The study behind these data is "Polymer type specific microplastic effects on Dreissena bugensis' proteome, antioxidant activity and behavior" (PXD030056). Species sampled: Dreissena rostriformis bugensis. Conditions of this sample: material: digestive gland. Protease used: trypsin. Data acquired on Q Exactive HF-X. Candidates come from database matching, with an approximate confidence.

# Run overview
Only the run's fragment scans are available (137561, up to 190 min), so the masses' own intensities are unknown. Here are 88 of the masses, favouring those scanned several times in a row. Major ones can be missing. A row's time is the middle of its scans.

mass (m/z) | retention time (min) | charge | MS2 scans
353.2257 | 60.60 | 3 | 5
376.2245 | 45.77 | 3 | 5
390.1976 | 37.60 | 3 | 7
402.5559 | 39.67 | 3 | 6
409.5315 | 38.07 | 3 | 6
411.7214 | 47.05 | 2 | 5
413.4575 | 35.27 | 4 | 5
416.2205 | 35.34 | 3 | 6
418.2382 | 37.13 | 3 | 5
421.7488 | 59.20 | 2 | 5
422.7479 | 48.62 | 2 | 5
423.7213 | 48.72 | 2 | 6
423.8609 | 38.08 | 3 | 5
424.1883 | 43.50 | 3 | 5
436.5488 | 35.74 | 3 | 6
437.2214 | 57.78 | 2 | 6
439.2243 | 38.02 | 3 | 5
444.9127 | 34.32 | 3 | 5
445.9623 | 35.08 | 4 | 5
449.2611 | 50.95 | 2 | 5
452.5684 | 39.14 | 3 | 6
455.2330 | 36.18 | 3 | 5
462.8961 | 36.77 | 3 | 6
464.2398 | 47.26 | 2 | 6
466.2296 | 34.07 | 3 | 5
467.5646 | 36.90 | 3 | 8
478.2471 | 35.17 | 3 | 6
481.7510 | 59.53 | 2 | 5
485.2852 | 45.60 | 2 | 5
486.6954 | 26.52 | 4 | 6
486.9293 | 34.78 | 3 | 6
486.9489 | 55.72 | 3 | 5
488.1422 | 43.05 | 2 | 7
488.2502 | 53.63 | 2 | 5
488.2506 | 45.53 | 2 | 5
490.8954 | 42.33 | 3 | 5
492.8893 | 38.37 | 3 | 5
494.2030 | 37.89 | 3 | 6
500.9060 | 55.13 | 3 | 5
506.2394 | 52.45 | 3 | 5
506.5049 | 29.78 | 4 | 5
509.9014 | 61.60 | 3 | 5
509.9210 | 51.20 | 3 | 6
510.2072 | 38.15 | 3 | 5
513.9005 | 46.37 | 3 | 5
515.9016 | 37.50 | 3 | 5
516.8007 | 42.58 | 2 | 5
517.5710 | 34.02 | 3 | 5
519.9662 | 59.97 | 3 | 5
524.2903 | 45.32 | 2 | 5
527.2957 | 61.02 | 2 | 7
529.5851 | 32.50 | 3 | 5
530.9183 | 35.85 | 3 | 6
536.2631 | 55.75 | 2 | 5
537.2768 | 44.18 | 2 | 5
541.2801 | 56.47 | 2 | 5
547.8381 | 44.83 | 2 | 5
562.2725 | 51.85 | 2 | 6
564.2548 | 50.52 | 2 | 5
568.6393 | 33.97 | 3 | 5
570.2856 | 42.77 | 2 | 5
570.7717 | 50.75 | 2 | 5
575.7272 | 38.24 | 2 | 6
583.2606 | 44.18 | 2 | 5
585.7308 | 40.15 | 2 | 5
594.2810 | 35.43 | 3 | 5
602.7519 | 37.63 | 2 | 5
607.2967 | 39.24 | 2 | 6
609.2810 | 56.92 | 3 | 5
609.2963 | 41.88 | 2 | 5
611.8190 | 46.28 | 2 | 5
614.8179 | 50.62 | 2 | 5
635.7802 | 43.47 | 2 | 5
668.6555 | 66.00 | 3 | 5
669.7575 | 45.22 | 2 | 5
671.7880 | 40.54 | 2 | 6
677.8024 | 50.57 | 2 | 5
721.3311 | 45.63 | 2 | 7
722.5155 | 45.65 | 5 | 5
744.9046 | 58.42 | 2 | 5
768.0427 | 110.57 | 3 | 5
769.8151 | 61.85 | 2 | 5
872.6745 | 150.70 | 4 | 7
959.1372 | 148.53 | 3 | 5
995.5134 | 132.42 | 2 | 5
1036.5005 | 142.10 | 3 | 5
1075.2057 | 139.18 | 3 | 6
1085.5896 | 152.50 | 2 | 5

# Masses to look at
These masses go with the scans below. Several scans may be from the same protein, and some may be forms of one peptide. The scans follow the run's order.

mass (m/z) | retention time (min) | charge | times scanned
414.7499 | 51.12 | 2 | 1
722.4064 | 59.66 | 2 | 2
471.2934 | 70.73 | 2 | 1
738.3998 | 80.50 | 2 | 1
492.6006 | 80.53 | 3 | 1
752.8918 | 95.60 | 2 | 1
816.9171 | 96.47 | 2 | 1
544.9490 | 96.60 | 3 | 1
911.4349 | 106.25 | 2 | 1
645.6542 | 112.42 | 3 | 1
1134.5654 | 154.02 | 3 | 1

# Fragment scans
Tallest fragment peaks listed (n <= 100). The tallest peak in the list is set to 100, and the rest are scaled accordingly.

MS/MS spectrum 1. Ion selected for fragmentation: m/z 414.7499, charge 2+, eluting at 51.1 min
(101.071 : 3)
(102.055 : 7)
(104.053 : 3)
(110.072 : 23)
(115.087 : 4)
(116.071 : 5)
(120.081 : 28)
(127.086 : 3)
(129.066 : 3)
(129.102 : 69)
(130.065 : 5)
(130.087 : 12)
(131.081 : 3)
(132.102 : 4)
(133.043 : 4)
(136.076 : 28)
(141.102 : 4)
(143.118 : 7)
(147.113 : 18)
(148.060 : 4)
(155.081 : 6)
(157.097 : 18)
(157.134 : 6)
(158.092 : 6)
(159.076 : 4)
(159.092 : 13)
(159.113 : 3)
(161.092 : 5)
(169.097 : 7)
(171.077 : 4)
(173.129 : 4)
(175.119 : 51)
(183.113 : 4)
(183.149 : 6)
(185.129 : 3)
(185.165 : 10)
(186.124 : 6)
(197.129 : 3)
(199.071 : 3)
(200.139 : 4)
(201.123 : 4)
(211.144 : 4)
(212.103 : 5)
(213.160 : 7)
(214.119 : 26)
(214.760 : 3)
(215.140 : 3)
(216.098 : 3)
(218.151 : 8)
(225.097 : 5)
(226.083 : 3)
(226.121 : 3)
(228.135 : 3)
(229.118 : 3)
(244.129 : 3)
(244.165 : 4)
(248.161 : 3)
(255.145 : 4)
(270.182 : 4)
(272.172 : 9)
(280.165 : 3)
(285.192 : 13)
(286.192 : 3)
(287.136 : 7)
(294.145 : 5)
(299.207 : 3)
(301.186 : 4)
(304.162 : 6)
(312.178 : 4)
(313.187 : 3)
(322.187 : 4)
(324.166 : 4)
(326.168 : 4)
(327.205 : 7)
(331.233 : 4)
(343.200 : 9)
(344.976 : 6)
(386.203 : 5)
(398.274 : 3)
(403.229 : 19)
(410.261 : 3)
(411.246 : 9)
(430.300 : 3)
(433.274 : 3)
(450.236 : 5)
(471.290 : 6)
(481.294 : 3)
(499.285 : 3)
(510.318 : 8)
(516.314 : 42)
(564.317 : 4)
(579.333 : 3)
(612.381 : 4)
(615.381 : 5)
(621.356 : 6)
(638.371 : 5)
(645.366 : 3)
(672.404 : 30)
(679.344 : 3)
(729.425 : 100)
What it could be: {"VGGVLVER": 0.99}
Identified fragments: 729.425 (y_7), 129.102 (a_2), 175.119 (y_1), 516.314 (y_4), 672.404 (y_6), 214.119 (b_3), 403.229 (y_3), 157.097 (b_2), 285.192 (a_4), 185.165 (VL-28 internal), 287.136 (y_2-17), 213.160 (VL internal), 102.055 (Imm-E), 327.205 (GGVL internal), 158.092 (y_1-17), 186.124 (a_3), 304.162 (y_2), 386.203 (y_3-17), 615.381 (y_5), 201.123 (VE-28 internal), 270.182 (GVL internal), 229.118 (VE internal), 313.187 (b_4), 499.285 (y_4-17)

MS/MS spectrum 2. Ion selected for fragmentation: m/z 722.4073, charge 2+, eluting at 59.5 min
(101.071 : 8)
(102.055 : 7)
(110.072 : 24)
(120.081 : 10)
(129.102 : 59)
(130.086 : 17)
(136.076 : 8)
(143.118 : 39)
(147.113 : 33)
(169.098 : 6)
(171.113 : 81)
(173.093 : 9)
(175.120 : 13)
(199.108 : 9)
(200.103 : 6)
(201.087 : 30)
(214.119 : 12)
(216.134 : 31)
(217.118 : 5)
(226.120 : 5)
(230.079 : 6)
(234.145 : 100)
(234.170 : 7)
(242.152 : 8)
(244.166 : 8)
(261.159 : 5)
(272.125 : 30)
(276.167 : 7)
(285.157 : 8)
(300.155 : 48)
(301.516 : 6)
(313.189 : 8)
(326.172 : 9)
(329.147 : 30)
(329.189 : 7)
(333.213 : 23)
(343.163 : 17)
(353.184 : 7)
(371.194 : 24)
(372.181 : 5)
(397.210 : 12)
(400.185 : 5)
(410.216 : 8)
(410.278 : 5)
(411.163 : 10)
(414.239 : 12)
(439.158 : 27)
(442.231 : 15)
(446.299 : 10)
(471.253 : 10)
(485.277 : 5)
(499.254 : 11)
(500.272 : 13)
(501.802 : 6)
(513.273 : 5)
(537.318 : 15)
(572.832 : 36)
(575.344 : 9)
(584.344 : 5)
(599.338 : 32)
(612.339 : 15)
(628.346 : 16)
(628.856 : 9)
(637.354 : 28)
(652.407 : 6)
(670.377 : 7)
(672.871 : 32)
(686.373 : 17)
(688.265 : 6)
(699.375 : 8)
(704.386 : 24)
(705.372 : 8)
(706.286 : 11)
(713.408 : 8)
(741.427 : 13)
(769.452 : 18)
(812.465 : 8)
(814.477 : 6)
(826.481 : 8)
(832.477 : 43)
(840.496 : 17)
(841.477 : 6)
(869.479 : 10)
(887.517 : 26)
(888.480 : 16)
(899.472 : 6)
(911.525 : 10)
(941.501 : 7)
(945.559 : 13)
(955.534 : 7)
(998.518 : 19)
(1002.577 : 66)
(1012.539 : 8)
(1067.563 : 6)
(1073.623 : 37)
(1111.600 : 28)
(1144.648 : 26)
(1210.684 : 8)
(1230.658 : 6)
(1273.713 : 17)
What it could be: {"VAEAAGIKEELVSK": 0.99}
Identified fragments: 234.145 (y_2), 171.113 (b_2), 1002.577 (y_9), 129.102 (y_1-18), 300.155 (b_3), 832.477 (y_7), 143.118 (a_2), 1073.623 (y_10), 572.832 (y_11^2), 147.113 (y_1), 672.871 (y_13^2), 216.134 (y_2-18), 329.147 (EAAG internal), 201.087 (AE internal), 272.125 (AEA internal), 637.354 (y_12^2), 1111.600 (b_11), 1144.648 (y_11), 704.386 (y_6), 371.194 (b_4), 333.213 (y_3), 998.518 (b_10), 130.086 (y_1-17), 343.163 (AEAA internal), 1273.713 (y_12), 686.373 (y_6-18), 628.346 (y_12-18^2), 612.339 (b_7), 442.231 (b_5), 537.318 (y_10^2), 500.272 (IKEE internal), 945.559 (y_8), 414.239 (a_5), 499.254 (b_6), 446.299 (y_4), 869.479 (b_9), 575.344 (y_5), 173.093 (AE-28 internal), 1210.684 (b_12), 713.408 (p-18^2), 313.189 (AAGI internal), 242.152 (AGI internal), 102.055 (Imm-E), 353.184 (b_4-18), 501.802 (y_9^2), 841.477 (a_9), 814.477 (y_7-18), 200.103 (AAG internal), 584.344 (a_7), 217.118 (y_2-17), 372.181 (EEL internal)

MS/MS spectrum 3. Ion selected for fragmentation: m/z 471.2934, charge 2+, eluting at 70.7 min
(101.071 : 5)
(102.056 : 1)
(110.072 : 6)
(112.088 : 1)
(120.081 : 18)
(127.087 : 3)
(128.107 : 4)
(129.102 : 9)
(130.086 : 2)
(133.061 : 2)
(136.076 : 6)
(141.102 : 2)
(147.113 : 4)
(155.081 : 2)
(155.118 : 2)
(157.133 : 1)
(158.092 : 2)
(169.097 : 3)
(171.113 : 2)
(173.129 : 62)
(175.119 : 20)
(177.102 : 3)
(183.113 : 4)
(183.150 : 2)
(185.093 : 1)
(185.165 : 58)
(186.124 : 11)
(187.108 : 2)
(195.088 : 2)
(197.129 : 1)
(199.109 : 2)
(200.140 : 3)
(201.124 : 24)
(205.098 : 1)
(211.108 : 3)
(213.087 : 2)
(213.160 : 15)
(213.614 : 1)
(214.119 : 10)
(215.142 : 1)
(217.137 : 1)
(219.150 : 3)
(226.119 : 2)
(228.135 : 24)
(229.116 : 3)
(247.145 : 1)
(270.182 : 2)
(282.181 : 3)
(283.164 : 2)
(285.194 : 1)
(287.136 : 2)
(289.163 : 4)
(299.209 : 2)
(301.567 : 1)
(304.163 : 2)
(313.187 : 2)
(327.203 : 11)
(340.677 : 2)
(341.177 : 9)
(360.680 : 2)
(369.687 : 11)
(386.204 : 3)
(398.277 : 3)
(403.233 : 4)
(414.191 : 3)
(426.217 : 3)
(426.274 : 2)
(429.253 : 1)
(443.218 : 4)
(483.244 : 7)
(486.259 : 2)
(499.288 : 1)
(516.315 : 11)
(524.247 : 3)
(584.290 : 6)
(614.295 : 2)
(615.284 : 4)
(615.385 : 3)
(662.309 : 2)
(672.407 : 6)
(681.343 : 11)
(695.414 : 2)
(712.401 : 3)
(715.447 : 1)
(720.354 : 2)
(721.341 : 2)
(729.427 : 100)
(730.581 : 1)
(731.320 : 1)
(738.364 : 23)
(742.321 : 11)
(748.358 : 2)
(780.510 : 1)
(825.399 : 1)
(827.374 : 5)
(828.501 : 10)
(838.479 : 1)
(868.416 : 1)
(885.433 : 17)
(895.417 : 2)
Compared with scan 1, this peptide measures about 113.09 Da heavier. Recurring here: that scan's y_1, y_2, y_3, y_4, y_5, y_6 and y_7. Moved by the same mass: scan 1's b_2 to 270.182 (b_3 here), b_3 to 327.203 (b_4 here), b_4 to 426.274 (b_5 here).
What it could be: {"LVGGVLVER": 0.99}
Identified fragments: 729.427 (y_7), 185.165 (a_2), 175.119 (y_1), 213.160 (b_2), 327.203 (b_4), 516.315 (y_4), 828.501 (y_8), 214.119 (VGG internal), 672.407 (y_6), 403.233 (y_3), 386.204 (y_3-17), 398.277 (a_5), 615.385 (y_5), 712.401 (y_7-17), 304.163 (y_2), 158.092 (y_1-17), 287.136 (y_2-17), 299.209 (a_4), 270.182 (b_3), 313.187 (VGGV internal), 426.274 (b_5), 499.288 (y_4-17), 112.088 (Imm-R-17), 102.056 (Imm-E)

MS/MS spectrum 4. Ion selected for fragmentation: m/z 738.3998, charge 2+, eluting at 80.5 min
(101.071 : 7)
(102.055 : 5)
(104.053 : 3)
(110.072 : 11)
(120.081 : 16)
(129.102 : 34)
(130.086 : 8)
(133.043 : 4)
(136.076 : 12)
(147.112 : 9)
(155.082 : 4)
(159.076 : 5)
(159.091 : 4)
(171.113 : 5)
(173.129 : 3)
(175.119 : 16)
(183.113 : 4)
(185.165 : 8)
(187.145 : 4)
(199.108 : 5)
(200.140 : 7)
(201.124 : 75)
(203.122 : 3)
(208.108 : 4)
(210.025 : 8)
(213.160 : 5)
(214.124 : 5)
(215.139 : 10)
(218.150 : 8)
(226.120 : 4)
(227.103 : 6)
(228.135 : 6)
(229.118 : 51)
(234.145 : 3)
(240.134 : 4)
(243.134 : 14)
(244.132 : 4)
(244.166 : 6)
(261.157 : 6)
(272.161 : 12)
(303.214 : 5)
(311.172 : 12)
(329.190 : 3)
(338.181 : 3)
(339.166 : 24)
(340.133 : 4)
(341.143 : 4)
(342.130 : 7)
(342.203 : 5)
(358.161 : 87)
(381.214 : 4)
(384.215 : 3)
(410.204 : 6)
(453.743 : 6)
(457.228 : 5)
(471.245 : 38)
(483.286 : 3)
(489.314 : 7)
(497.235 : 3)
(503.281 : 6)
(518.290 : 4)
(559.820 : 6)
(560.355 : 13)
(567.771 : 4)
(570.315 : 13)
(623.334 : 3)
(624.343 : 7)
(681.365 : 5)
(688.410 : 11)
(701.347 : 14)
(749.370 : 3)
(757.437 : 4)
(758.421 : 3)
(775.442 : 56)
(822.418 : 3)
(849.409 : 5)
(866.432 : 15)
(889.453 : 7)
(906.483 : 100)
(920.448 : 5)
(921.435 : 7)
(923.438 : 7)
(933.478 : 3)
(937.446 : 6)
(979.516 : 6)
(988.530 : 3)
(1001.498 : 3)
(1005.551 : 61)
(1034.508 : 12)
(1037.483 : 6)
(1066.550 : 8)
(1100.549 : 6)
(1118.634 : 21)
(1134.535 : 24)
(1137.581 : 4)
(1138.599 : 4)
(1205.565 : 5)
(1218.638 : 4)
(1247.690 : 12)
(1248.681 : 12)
What it could be: {"DIELVMSQASVKR": 0.99}
Identified fragments: 906.483 (y_8), 358.161 (b_3), 201.124 (a_2), 1005.551 (y_9), 775.442 (y_7), 229.118 (b_2), 471.245 (b_4), 1118.634 (y_10), 175.119 (y_1), 243.134 (IE internal), 701.347 (b_6), 560.355 (y_5), 570.315 (b_5), 688.410 (y_6), 215.139 (IE-28 internal), 185.165 (LV-28 internal), 489.314 (y_4), 624.343 (y_11^2), 889.453 (y_8-17), 101.071 (Imm-Q), 503.281 (y_9^2), 559.820 (y_10^2), 453.743 (y_8^2), 102.055 (Imm-E), 303.214 (y_2), 342.203 (ELV internal), 213.160 (LV internal), 159.076 (AS internal), 757.437 (y_7-18), 758.421 (y_7-17), 104.053 (Imm-M), 988.530 (y_9-17)

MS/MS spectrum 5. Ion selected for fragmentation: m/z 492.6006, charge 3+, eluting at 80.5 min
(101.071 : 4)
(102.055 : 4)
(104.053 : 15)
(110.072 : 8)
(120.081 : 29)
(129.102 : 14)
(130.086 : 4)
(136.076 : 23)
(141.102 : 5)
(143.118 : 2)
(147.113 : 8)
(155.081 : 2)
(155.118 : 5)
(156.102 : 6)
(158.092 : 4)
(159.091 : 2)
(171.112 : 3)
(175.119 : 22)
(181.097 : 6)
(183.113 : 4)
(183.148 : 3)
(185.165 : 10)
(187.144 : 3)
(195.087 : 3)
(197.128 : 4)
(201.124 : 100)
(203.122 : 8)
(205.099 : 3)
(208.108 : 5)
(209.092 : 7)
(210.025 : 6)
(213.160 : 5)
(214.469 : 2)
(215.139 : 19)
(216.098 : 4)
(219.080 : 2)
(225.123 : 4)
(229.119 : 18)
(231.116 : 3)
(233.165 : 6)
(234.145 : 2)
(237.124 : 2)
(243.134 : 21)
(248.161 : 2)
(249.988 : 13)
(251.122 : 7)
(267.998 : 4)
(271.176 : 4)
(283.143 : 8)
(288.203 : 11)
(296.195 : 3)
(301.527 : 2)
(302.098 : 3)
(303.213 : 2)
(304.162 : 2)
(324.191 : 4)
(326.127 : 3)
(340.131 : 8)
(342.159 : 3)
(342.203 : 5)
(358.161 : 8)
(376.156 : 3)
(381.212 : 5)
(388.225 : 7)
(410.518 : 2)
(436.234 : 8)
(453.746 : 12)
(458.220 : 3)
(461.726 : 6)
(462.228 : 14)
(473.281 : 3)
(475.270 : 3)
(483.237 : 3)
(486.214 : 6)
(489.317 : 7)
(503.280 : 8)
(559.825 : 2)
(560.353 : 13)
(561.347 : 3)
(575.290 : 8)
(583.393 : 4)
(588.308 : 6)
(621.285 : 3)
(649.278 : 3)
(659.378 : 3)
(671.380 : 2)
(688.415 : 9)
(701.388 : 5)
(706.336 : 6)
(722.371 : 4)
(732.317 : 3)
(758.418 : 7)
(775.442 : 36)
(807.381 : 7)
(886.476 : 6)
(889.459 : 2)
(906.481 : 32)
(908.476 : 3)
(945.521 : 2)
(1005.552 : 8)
Same neutral mass as scan 4, in a different charge state and at about the same time. Shared peaks include scan 4's y_5, y_6, y_7, y_8, y_8^2, y_9, y_9^2 and y_10^2.
What it could be: {"DIELVMSQASVKR": 0.99}
Identified fragments: 201.124 (a_2), 775.442 (y_7), 906.481 (y_8), 175.119 (y_1), 243.134 (IE internal), 215.139 (IE-28 internal), 229.119 (b_2), 104.053 (Imm-M), 560.353 (y_5), 453.746 (y_8^2), 185.165 (LV-28 internal), 688.415 (y_6), 1005.552 (y_9), 358.161 (b_3), 503.280 (y_9^2), 203.122 (VM-28 internal), 388.225 (y_7^2), 489.317 (y_4), 758.418 (y_7-17), 213.160 (LV internal), 342.203 (ELV internal), 101.071 (Imm-Q), 225.123 (IE-18 internal), 158.092 (y_1-17), 324.191 (ELV-18 internal), 102.055 (Imm-E), 216.098 (SQ internal), 231.116 (VM internal), 303.213 (y_2), 219.080 (MS internal), 889.459 (y_8-17), 671.380 (y_6-17), 559.825 (y_10^2)

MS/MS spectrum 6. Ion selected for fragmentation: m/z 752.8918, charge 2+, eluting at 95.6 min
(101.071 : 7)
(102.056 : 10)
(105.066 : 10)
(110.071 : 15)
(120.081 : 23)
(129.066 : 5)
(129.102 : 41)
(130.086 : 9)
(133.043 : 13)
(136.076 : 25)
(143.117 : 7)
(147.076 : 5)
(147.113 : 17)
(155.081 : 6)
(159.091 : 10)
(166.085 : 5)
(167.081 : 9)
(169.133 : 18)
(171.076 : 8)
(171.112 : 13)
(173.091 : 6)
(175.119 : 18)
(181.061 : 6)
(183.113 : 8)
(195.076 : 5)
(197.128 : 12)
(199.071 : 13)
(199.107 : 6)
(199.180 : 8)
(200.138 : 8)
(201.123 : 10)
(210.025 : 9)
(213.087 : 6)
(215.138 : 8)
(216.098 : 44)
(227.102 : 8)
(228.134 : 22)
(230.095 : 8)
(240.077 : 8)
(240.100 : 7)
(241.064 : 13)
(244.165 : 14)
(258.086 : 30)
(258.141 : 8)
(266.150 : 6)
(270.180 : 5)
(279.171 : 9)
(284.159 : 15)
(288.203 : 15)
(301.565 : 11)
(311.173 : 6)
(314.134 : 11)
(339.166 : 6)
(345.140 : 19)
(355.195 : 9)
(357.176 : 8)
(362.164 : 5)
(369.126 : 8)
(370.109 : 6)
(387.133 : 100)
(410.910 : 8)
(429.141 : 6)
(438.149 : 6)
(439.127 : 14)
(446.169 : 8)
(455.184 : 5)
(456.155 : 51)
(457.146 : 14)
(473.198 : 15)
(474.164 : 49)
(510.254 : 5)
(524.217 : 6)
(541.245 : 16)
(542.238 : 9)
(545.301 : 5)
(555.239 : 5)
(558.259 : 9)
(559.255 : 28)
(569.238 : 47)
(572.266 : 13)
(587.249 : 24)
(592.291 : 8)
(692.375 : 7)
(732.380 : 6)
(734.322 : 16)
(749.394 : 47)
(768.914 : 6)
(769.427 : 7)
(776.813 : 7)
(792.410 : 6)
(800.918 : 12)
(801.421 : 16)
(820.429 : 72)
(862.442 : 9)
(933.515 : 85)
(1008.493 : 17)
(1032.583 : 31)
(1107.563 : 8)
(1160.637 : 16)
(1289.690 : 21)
What it could be: {"SQEQVIAGFQELR": 0.99}
Identified fragments: 933.515 (y_8), 820.429 (y_7), 749.394 (y_6), 216.098 (b_2), 1032.583 (y_9), 120.081 (Imm-F), 1289.690 (y_11), 345.140 (b_3), 175.119 (y_1), 1160.637 (y_10), 473.198 (b_4), 288.203 (y_2), 199.071 (b_2-17), 572.266 (b_5), 102.056 (Imm-E), 357.176 (EQV internal), 101.071 (Imm-Q), 692.375 (y_5), 339.166 (EQV-18 internal), 555.239 (b_5-17), 455.184 (b_4-18), 545.301 (y_4)

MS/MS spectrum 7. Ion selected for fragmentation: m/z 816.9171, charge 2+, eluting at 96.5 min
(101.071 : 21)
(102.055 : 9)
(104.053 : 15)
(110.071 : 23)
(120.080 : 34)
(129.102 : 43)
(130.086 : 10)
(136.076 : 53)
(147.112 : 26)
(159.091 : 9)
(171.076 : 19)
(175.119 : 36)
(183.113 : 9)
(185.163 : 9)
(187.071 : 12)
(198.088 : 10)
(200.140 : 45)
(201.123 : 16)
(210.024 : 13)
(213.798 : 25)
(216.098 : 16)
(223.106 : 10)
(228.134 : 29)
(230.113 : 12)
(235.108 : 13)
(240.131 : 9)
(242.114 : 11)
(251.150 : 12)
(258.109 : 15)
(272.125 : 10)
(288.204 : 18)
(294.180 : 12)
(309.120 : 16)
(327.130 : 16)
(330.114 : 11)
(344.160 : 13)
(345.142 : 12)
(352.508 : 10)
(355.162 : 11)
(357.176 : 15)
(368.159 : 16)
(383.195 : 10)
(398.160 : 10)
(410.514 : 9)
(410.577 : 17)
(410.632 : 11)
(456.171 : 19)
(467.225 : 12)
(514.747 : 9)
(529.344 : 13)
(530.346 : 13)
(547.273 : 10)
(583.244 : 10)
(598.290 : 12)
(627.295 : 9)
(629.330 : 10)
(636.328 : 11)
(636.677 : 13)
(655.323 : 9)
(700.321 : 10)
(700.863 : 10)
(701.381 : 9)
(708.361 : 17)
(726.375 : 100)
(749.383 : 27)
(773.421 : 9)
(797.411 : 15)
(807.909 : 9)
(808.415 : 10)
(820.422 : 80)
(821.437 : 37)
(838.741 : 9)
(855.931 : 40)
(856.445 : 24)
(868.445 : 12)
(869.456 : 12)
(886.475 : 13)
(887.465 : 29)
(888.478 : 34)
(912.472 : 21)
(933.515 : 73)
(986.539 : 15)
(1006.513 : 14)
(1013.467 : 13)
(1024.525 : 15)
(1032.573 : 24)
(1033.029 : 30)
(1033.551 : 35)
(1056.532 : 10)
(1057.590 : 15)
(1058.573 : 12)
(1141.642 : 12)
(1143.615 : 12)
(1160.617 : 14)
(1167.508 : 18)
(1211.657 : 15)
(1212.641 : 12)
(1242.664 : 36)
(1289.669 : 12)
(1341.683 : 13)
Relative to scan 6, the neutral mass is about 128.05 Da heavier. Recurring here: scan 6's y_1, y_2, y_6, y_7, y_8, y_9 and y_11. Moved by the same mass: that scan's b_5 to 700.321 (b_6 here).
What it could be: {"QSQEQVIAGFQELR": 0.99}
Identified fragments: 820.422 (y_7), 933.515 (y_8), 175.119 (y_1), 120.080 (Imm-F), 749.383 (y_6), 1032.573 (y_9), 101.071 (a_1), 456.171 (b_4-17), 288.204 (y_2), 327.130 (b_3-17), 216.098 (b_2), 357.176 (EQV internal), 344.160 (b_3), 1289.669 (y_11), 1143.615 (y_10-17), 636.328 (y_11-18^2), 808.415 (p-17^2), 583.244 (b_5-18), 700.321 (b_6), 198.088 (b_2-18), 700.863 (y_12-17^2), 102.055 (Imm-E), 807.909 (p-18^2)

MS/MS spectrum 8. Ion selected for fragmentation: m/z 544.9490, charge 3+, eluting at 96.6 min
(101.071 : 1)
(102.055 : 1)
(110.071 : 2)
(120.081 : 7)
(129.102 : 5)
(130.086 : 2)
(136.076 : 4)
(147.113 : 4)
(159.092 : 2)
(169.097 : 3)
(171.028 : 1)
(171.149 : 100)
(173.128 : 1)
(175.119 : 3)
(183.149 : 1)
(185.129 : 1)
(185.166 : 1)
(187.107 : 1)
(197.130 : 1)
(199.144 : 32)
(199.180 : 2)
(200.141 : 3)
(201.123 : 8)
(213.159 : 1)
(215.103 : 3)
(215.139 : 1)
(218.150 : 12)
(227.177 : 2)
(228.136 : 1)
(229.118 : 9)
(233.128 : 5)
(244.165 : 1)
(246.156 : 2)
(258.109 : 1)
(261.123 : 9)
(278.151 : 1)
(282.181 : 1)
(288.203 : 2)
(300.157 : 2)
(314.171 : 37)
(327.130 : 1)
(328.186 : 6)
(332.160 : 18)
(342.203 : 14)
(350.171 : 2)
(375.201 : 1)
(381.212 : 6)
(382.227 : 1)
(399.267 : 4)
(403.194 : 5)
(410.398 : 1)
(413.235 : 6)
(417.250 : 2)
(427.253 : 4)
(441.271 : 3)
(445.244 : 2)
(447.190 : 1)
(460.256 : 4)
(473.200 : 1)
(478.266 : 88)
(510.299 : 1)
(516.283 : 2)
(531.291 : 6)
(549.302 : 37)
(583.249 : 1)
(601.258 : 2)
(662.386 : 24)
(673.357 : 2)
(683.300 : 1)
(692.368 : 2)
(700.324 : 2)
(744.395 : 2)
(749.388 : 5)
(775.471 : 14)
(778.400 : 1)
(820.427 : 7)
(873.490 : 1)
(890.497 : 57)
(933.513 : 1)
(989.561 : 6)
The same neutral mass as scan 7, in a different charge state and at about the same time. Recurring here: scan 7's b_6, y_1, y_2, y_6, y_7 and y_8.
What it could be: {"QSQEQVIAGFQELR": 0.90}
Identified fragments: 820.427 (y_7), 120.081 (Imm-F), 749.388 (y_6), 175.119 (y_1), 601.258 (b_5), 288.203 (y_2), 692.368 (y_5), 700.324 (b_6), 417.250 (y_3), 583.249 (b_5-18), 933.513 (y_8), 101.071 (a_1), 683.300 (b_6-17), 375.201 (y_6^2), 327.130 (b_3-17), 102.055 (Imm-E), 473.200 (b_4)
Probable co-eluting peptide: VVDLLAPYAK, charge 2, m/z 544.82; its peaks: 147.113 (y_1), 199.144 (b_2), 218.150 (y_2), 314.171 (b_3), 381.212 (y_3), 427.253 (b_4), 478.266 (y_4), 549.302 (y_5), 662.386 (y_6), 775.471 (y_7), 890.497 (y_8), 989.561 (y_9)

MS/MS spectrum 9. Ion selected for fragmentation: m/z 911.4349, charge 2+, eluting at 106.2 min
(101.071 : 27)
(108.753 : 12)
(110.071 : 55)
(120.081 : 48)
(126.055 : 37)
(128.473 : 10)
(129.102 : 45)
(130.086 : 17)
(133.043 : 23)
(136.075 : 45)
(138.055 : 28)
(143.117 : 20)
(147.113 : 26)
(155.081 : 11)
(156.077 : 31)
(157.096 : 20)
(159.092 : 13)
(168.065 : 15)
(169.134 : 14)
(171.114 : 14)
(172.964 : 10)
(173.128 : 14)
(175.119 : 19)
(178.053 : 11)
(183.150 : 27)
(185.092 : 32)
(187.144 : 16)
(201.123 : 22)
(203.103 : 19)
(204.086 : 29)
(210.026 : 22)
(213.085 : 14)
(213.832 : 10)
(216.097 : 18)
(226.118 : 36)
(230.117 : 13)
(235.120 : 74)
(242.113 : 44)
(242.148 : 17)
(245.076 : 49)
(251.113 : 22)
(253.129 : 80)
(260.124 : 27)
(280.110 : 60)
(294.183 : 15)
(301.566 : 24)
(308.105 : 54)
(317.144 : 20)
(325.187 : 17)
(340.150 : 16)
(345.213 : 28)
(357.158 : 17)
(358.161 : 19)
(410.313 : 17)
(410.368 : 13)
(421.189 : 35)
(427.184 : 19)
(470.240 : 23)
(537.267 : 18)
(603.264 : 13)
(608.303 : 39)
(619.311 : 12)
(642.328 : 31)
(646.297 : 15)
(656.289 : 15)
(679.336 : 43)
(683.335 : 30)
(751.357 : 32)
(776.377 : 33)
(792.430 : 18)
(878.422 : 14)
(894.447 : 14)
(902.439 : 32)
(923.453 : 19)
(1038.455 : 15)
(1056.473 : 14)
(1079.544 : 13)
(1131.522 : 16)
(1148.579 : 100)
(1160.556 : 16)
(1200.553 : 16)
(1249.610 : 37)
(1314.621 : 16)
What it could be: {"EDLSQTPQMLAAENFK": 0.99}
Identified fragments: 1148.579 (y_10), 245.076 (b_2), 120.081 (Imm-F), 129.102 (y_1-18), 679.336 (y_6), 608.303 (y_5), 1249.610 (y_11), 902.439 (p-18^2), 101.071 (Imm-Q), 147.113 (y_1), 470.240 (PQML internal), 317.144 (SQT internal), 358.161 (b_3), 923.453 (y_8), 427.184 (b_4-18), 537.267 (y_4), 792.430 (y_7), 357.158 (PQM internal), 130.086 (y_1-17), 340.150 (b_3-18), 656.289 (b_6-18), 294.183 (y_2)

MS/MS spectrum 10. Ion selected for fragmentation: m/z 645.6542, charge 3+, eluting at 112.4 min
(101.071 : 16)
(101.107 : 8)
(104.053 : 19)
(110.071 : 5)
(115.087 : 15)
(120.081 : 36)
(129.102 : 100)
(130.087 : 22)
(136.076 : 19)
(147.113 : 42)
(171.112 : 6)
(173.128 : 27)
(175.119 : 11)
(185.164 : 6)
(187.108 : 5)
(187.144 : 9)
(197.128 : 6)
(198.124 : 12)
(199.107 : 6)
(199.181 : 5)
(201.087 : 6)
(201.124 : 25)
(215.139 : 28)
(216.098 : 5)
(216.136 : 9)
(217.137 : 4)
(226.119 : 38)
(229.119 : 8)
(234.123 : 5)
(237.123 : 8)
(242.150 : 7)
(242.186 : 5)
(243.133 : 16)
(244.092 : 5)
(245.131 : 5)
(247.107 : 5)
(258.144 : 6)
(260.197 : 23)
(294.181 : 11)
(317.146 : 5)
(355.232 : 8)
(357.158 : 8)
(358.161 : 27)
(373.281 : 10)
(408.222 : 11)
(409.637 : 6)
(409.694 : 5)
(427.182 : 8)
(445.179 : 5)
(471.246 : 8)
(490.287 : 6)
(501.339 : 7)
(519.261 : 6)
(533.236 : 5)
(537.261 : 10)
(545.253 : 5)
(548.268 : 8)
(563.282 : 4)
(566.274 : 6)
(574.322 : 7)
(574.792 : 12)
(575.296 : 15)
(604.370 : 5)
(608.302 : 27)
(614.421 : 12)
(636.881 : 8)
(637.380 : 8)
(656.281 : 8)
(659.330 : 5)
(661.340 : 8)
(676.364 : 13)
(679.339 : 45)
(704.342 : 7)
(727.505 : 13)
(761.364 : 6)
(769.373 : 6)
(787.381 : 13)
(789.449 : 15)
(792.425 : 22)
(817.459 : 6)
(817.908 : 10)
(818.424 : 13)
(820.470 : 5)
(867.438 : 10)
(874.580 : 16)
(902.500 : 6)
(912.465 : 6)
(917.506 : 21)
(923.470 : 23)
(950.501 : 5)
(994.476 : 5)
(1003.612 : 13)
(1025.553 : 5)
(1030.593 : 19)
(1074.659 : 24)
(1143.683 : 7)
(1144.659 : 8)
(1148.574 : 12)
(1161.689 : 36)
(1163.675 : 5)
Against scan 9, the neutral mass is about 113.09 Da heavier. Recurring here: that scan's y_1, y_2, y_4, y_5, y_6, y_7, y_8 and y_10. Moved by the same mass: that scan's b_2 to 358.161 (b_3 here), b_3 to 471.246 (b_4 here).
What it could be: {"IEDLSQTPQMLAAENFK": 0.99}
Identified fragments: 129.102 (y_1-18), 679.339 (y_6), 147.113 (y_1), 120.081 (Imm-F), 215.139 (a_2), 608.302 (y_5), 358.161 (b_3), 923.470 (y_8), 792.425 (y_7), 130.087 (y_1-17), 104.053 (Imm-M), 243.133 (b_2), 101.071 (Imm-Q), 575.296 (y_10^2 13C), 787.381 (b_7), 574.792 (y_10^2), 1148.574 (y_10), 408.222 (y_3), 294.181 (y_2), 537.261 (y_4), 101.107 (Imm-K), 471.246 (b_4), 357.158 (PQM internal), 566.274 (y_10-17^2), 519.261 (y_4-18), 769.373 (b_7-18), 317.146 (SQT internal), 994.476 (b_9-18)
Probable co-eluting peptide: KSAEFLLQLLK, charge 2, m/z 645.40; its peaks: 260.197 (y_2), 373.281 (y_3), 501.339 (y_4), 563.282 (b_5), 614.421 (y_5), 676.364 (b_6), 727.505 (y_6), 789.449 (b_7), 874.580 (y_7), 917.506 (b_8), 1003.612 (y_8), 1030.593 (b_9), 1074.659 (y_9), 1161.689 (y_10)

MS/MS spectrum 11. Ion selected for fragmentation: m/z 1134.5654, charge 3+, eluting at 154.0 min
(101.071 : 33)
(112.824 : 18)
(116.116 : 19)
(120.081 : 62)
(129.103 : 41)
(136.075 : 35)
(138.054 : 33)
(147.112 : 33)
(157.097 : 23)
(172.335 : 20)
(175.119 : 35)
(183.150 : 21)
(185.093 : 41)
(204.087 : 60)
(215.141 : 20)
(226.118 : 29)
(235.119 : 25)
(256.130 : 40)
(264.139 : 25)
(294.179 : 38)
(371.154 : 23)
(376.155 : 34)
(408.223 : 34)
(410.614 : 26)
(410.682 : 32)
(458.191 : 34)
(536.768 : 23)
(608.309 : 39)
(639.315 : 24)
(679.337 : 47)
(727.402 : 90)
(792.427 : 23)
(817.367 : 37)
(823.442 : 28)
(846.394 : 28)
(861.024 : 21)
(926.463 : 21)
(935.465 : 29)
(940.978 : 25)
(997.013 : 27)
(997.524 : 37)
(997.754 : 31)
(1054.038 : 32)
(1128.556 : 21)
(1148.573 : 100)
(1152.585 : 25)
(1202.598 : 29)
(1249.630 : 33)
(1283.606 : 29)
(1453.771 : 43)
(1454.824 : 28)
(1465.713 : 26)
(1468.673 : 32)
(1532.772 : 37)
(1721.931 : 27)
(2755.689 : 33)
What it could be: {"SPASDTYIVFGEAKIEDLSQTPQMLAAENFK with an M+1 precursor": 0.80, "SPASDTYIVFGEAKIEDLSQ[Deamidated]TPQMLAAENFK": 0.05}
Identified fragments for the first candidate: 1148.573 (y_10), 120.081 (Imm-F), 679.337 (y_6), 185.093 (b_2), 129.103 (y_1-18), 256.130 (b_3), 608.309 (y_5), 294.179 (y_2), 817.367 (b_8-18), 136.075 (Imm-Y), 458.191 (b_5), 408.223 (y_3), 1249.630 (y_11), 101.071 (Imm-Q), 147.112 (y_1), 371.154 (PASD internal), 157.097 (a_2), 792.427 (y_7), 1128.556 (p-17^3)

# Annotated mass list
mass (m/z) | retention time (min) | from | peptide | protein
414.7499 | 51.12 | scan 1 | VGGVLVER | Prefoldin subunit 2 (A0A9D4BEN6)
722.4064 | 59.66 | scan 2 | VAEAAGIKEELVSK | NAC-A/B domain-containing protein (A0A9D3YUQ8)
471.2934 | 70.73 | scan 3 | LVGGVLVER | Prefoldin subunit 2 (A0A9D4BEN6)
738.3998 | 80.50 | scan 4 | DIELVMSQASVKR | NAC-A/B domain-containing protein (A0A9D3YUQ8)
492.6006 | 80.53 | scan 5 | DIELVMSQASVKR | NAC-A/B domain-containing protein (A0A9D3YUQ8)
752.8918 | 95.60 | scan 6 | SQEQVIAGFQELR | Prefoldin subunit 2 (A0A9D4BEN6)
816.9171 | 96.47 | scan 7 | QSQEQVIAGFQELR | Prefoldin subunit 2 (A0A9D4BEN6)
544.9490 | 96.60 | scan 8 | QSQEQVIAGFQELR | Prefoldin subunit 2 (A0A9D4BEN6)
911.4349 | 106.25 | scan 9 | EDLSQTPQMLAAENFK | NAC-A/B domain-containing protein (A0A9D3YUQ8)
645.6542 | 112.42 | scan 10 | IEDLSQTPQMLAAENFK | NAC-A/B domain-containing protein (A0A9D3YUQ8)
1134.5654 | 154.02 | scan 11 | SPASDTYIVFGEAKIEDLSQTPQMLAAENFK with an M+1 precursor (uncertain) | NAC-A/B domain-containing protein (A0A9D3YUQ8)

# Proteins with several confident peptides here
- Scans 1, 3, 6, 7 and 8: 4 peptides of Prefoldin subunit 2 (DPMN_075171, A0A9D4BEN6, Dreissena polymorpha). These scans cover residues 6-19 and 58-66 of its 140 residues.
- Scans 2, 4, 5, 9, 10 and 11: 5 peptides of NAC-A/B domain-containing protein (DPMN_080281, A0A9D3YUQ8, Dreissena polymorpha). These scans cover residues 43-56, 104-134 and 172-184 of its 207 residues.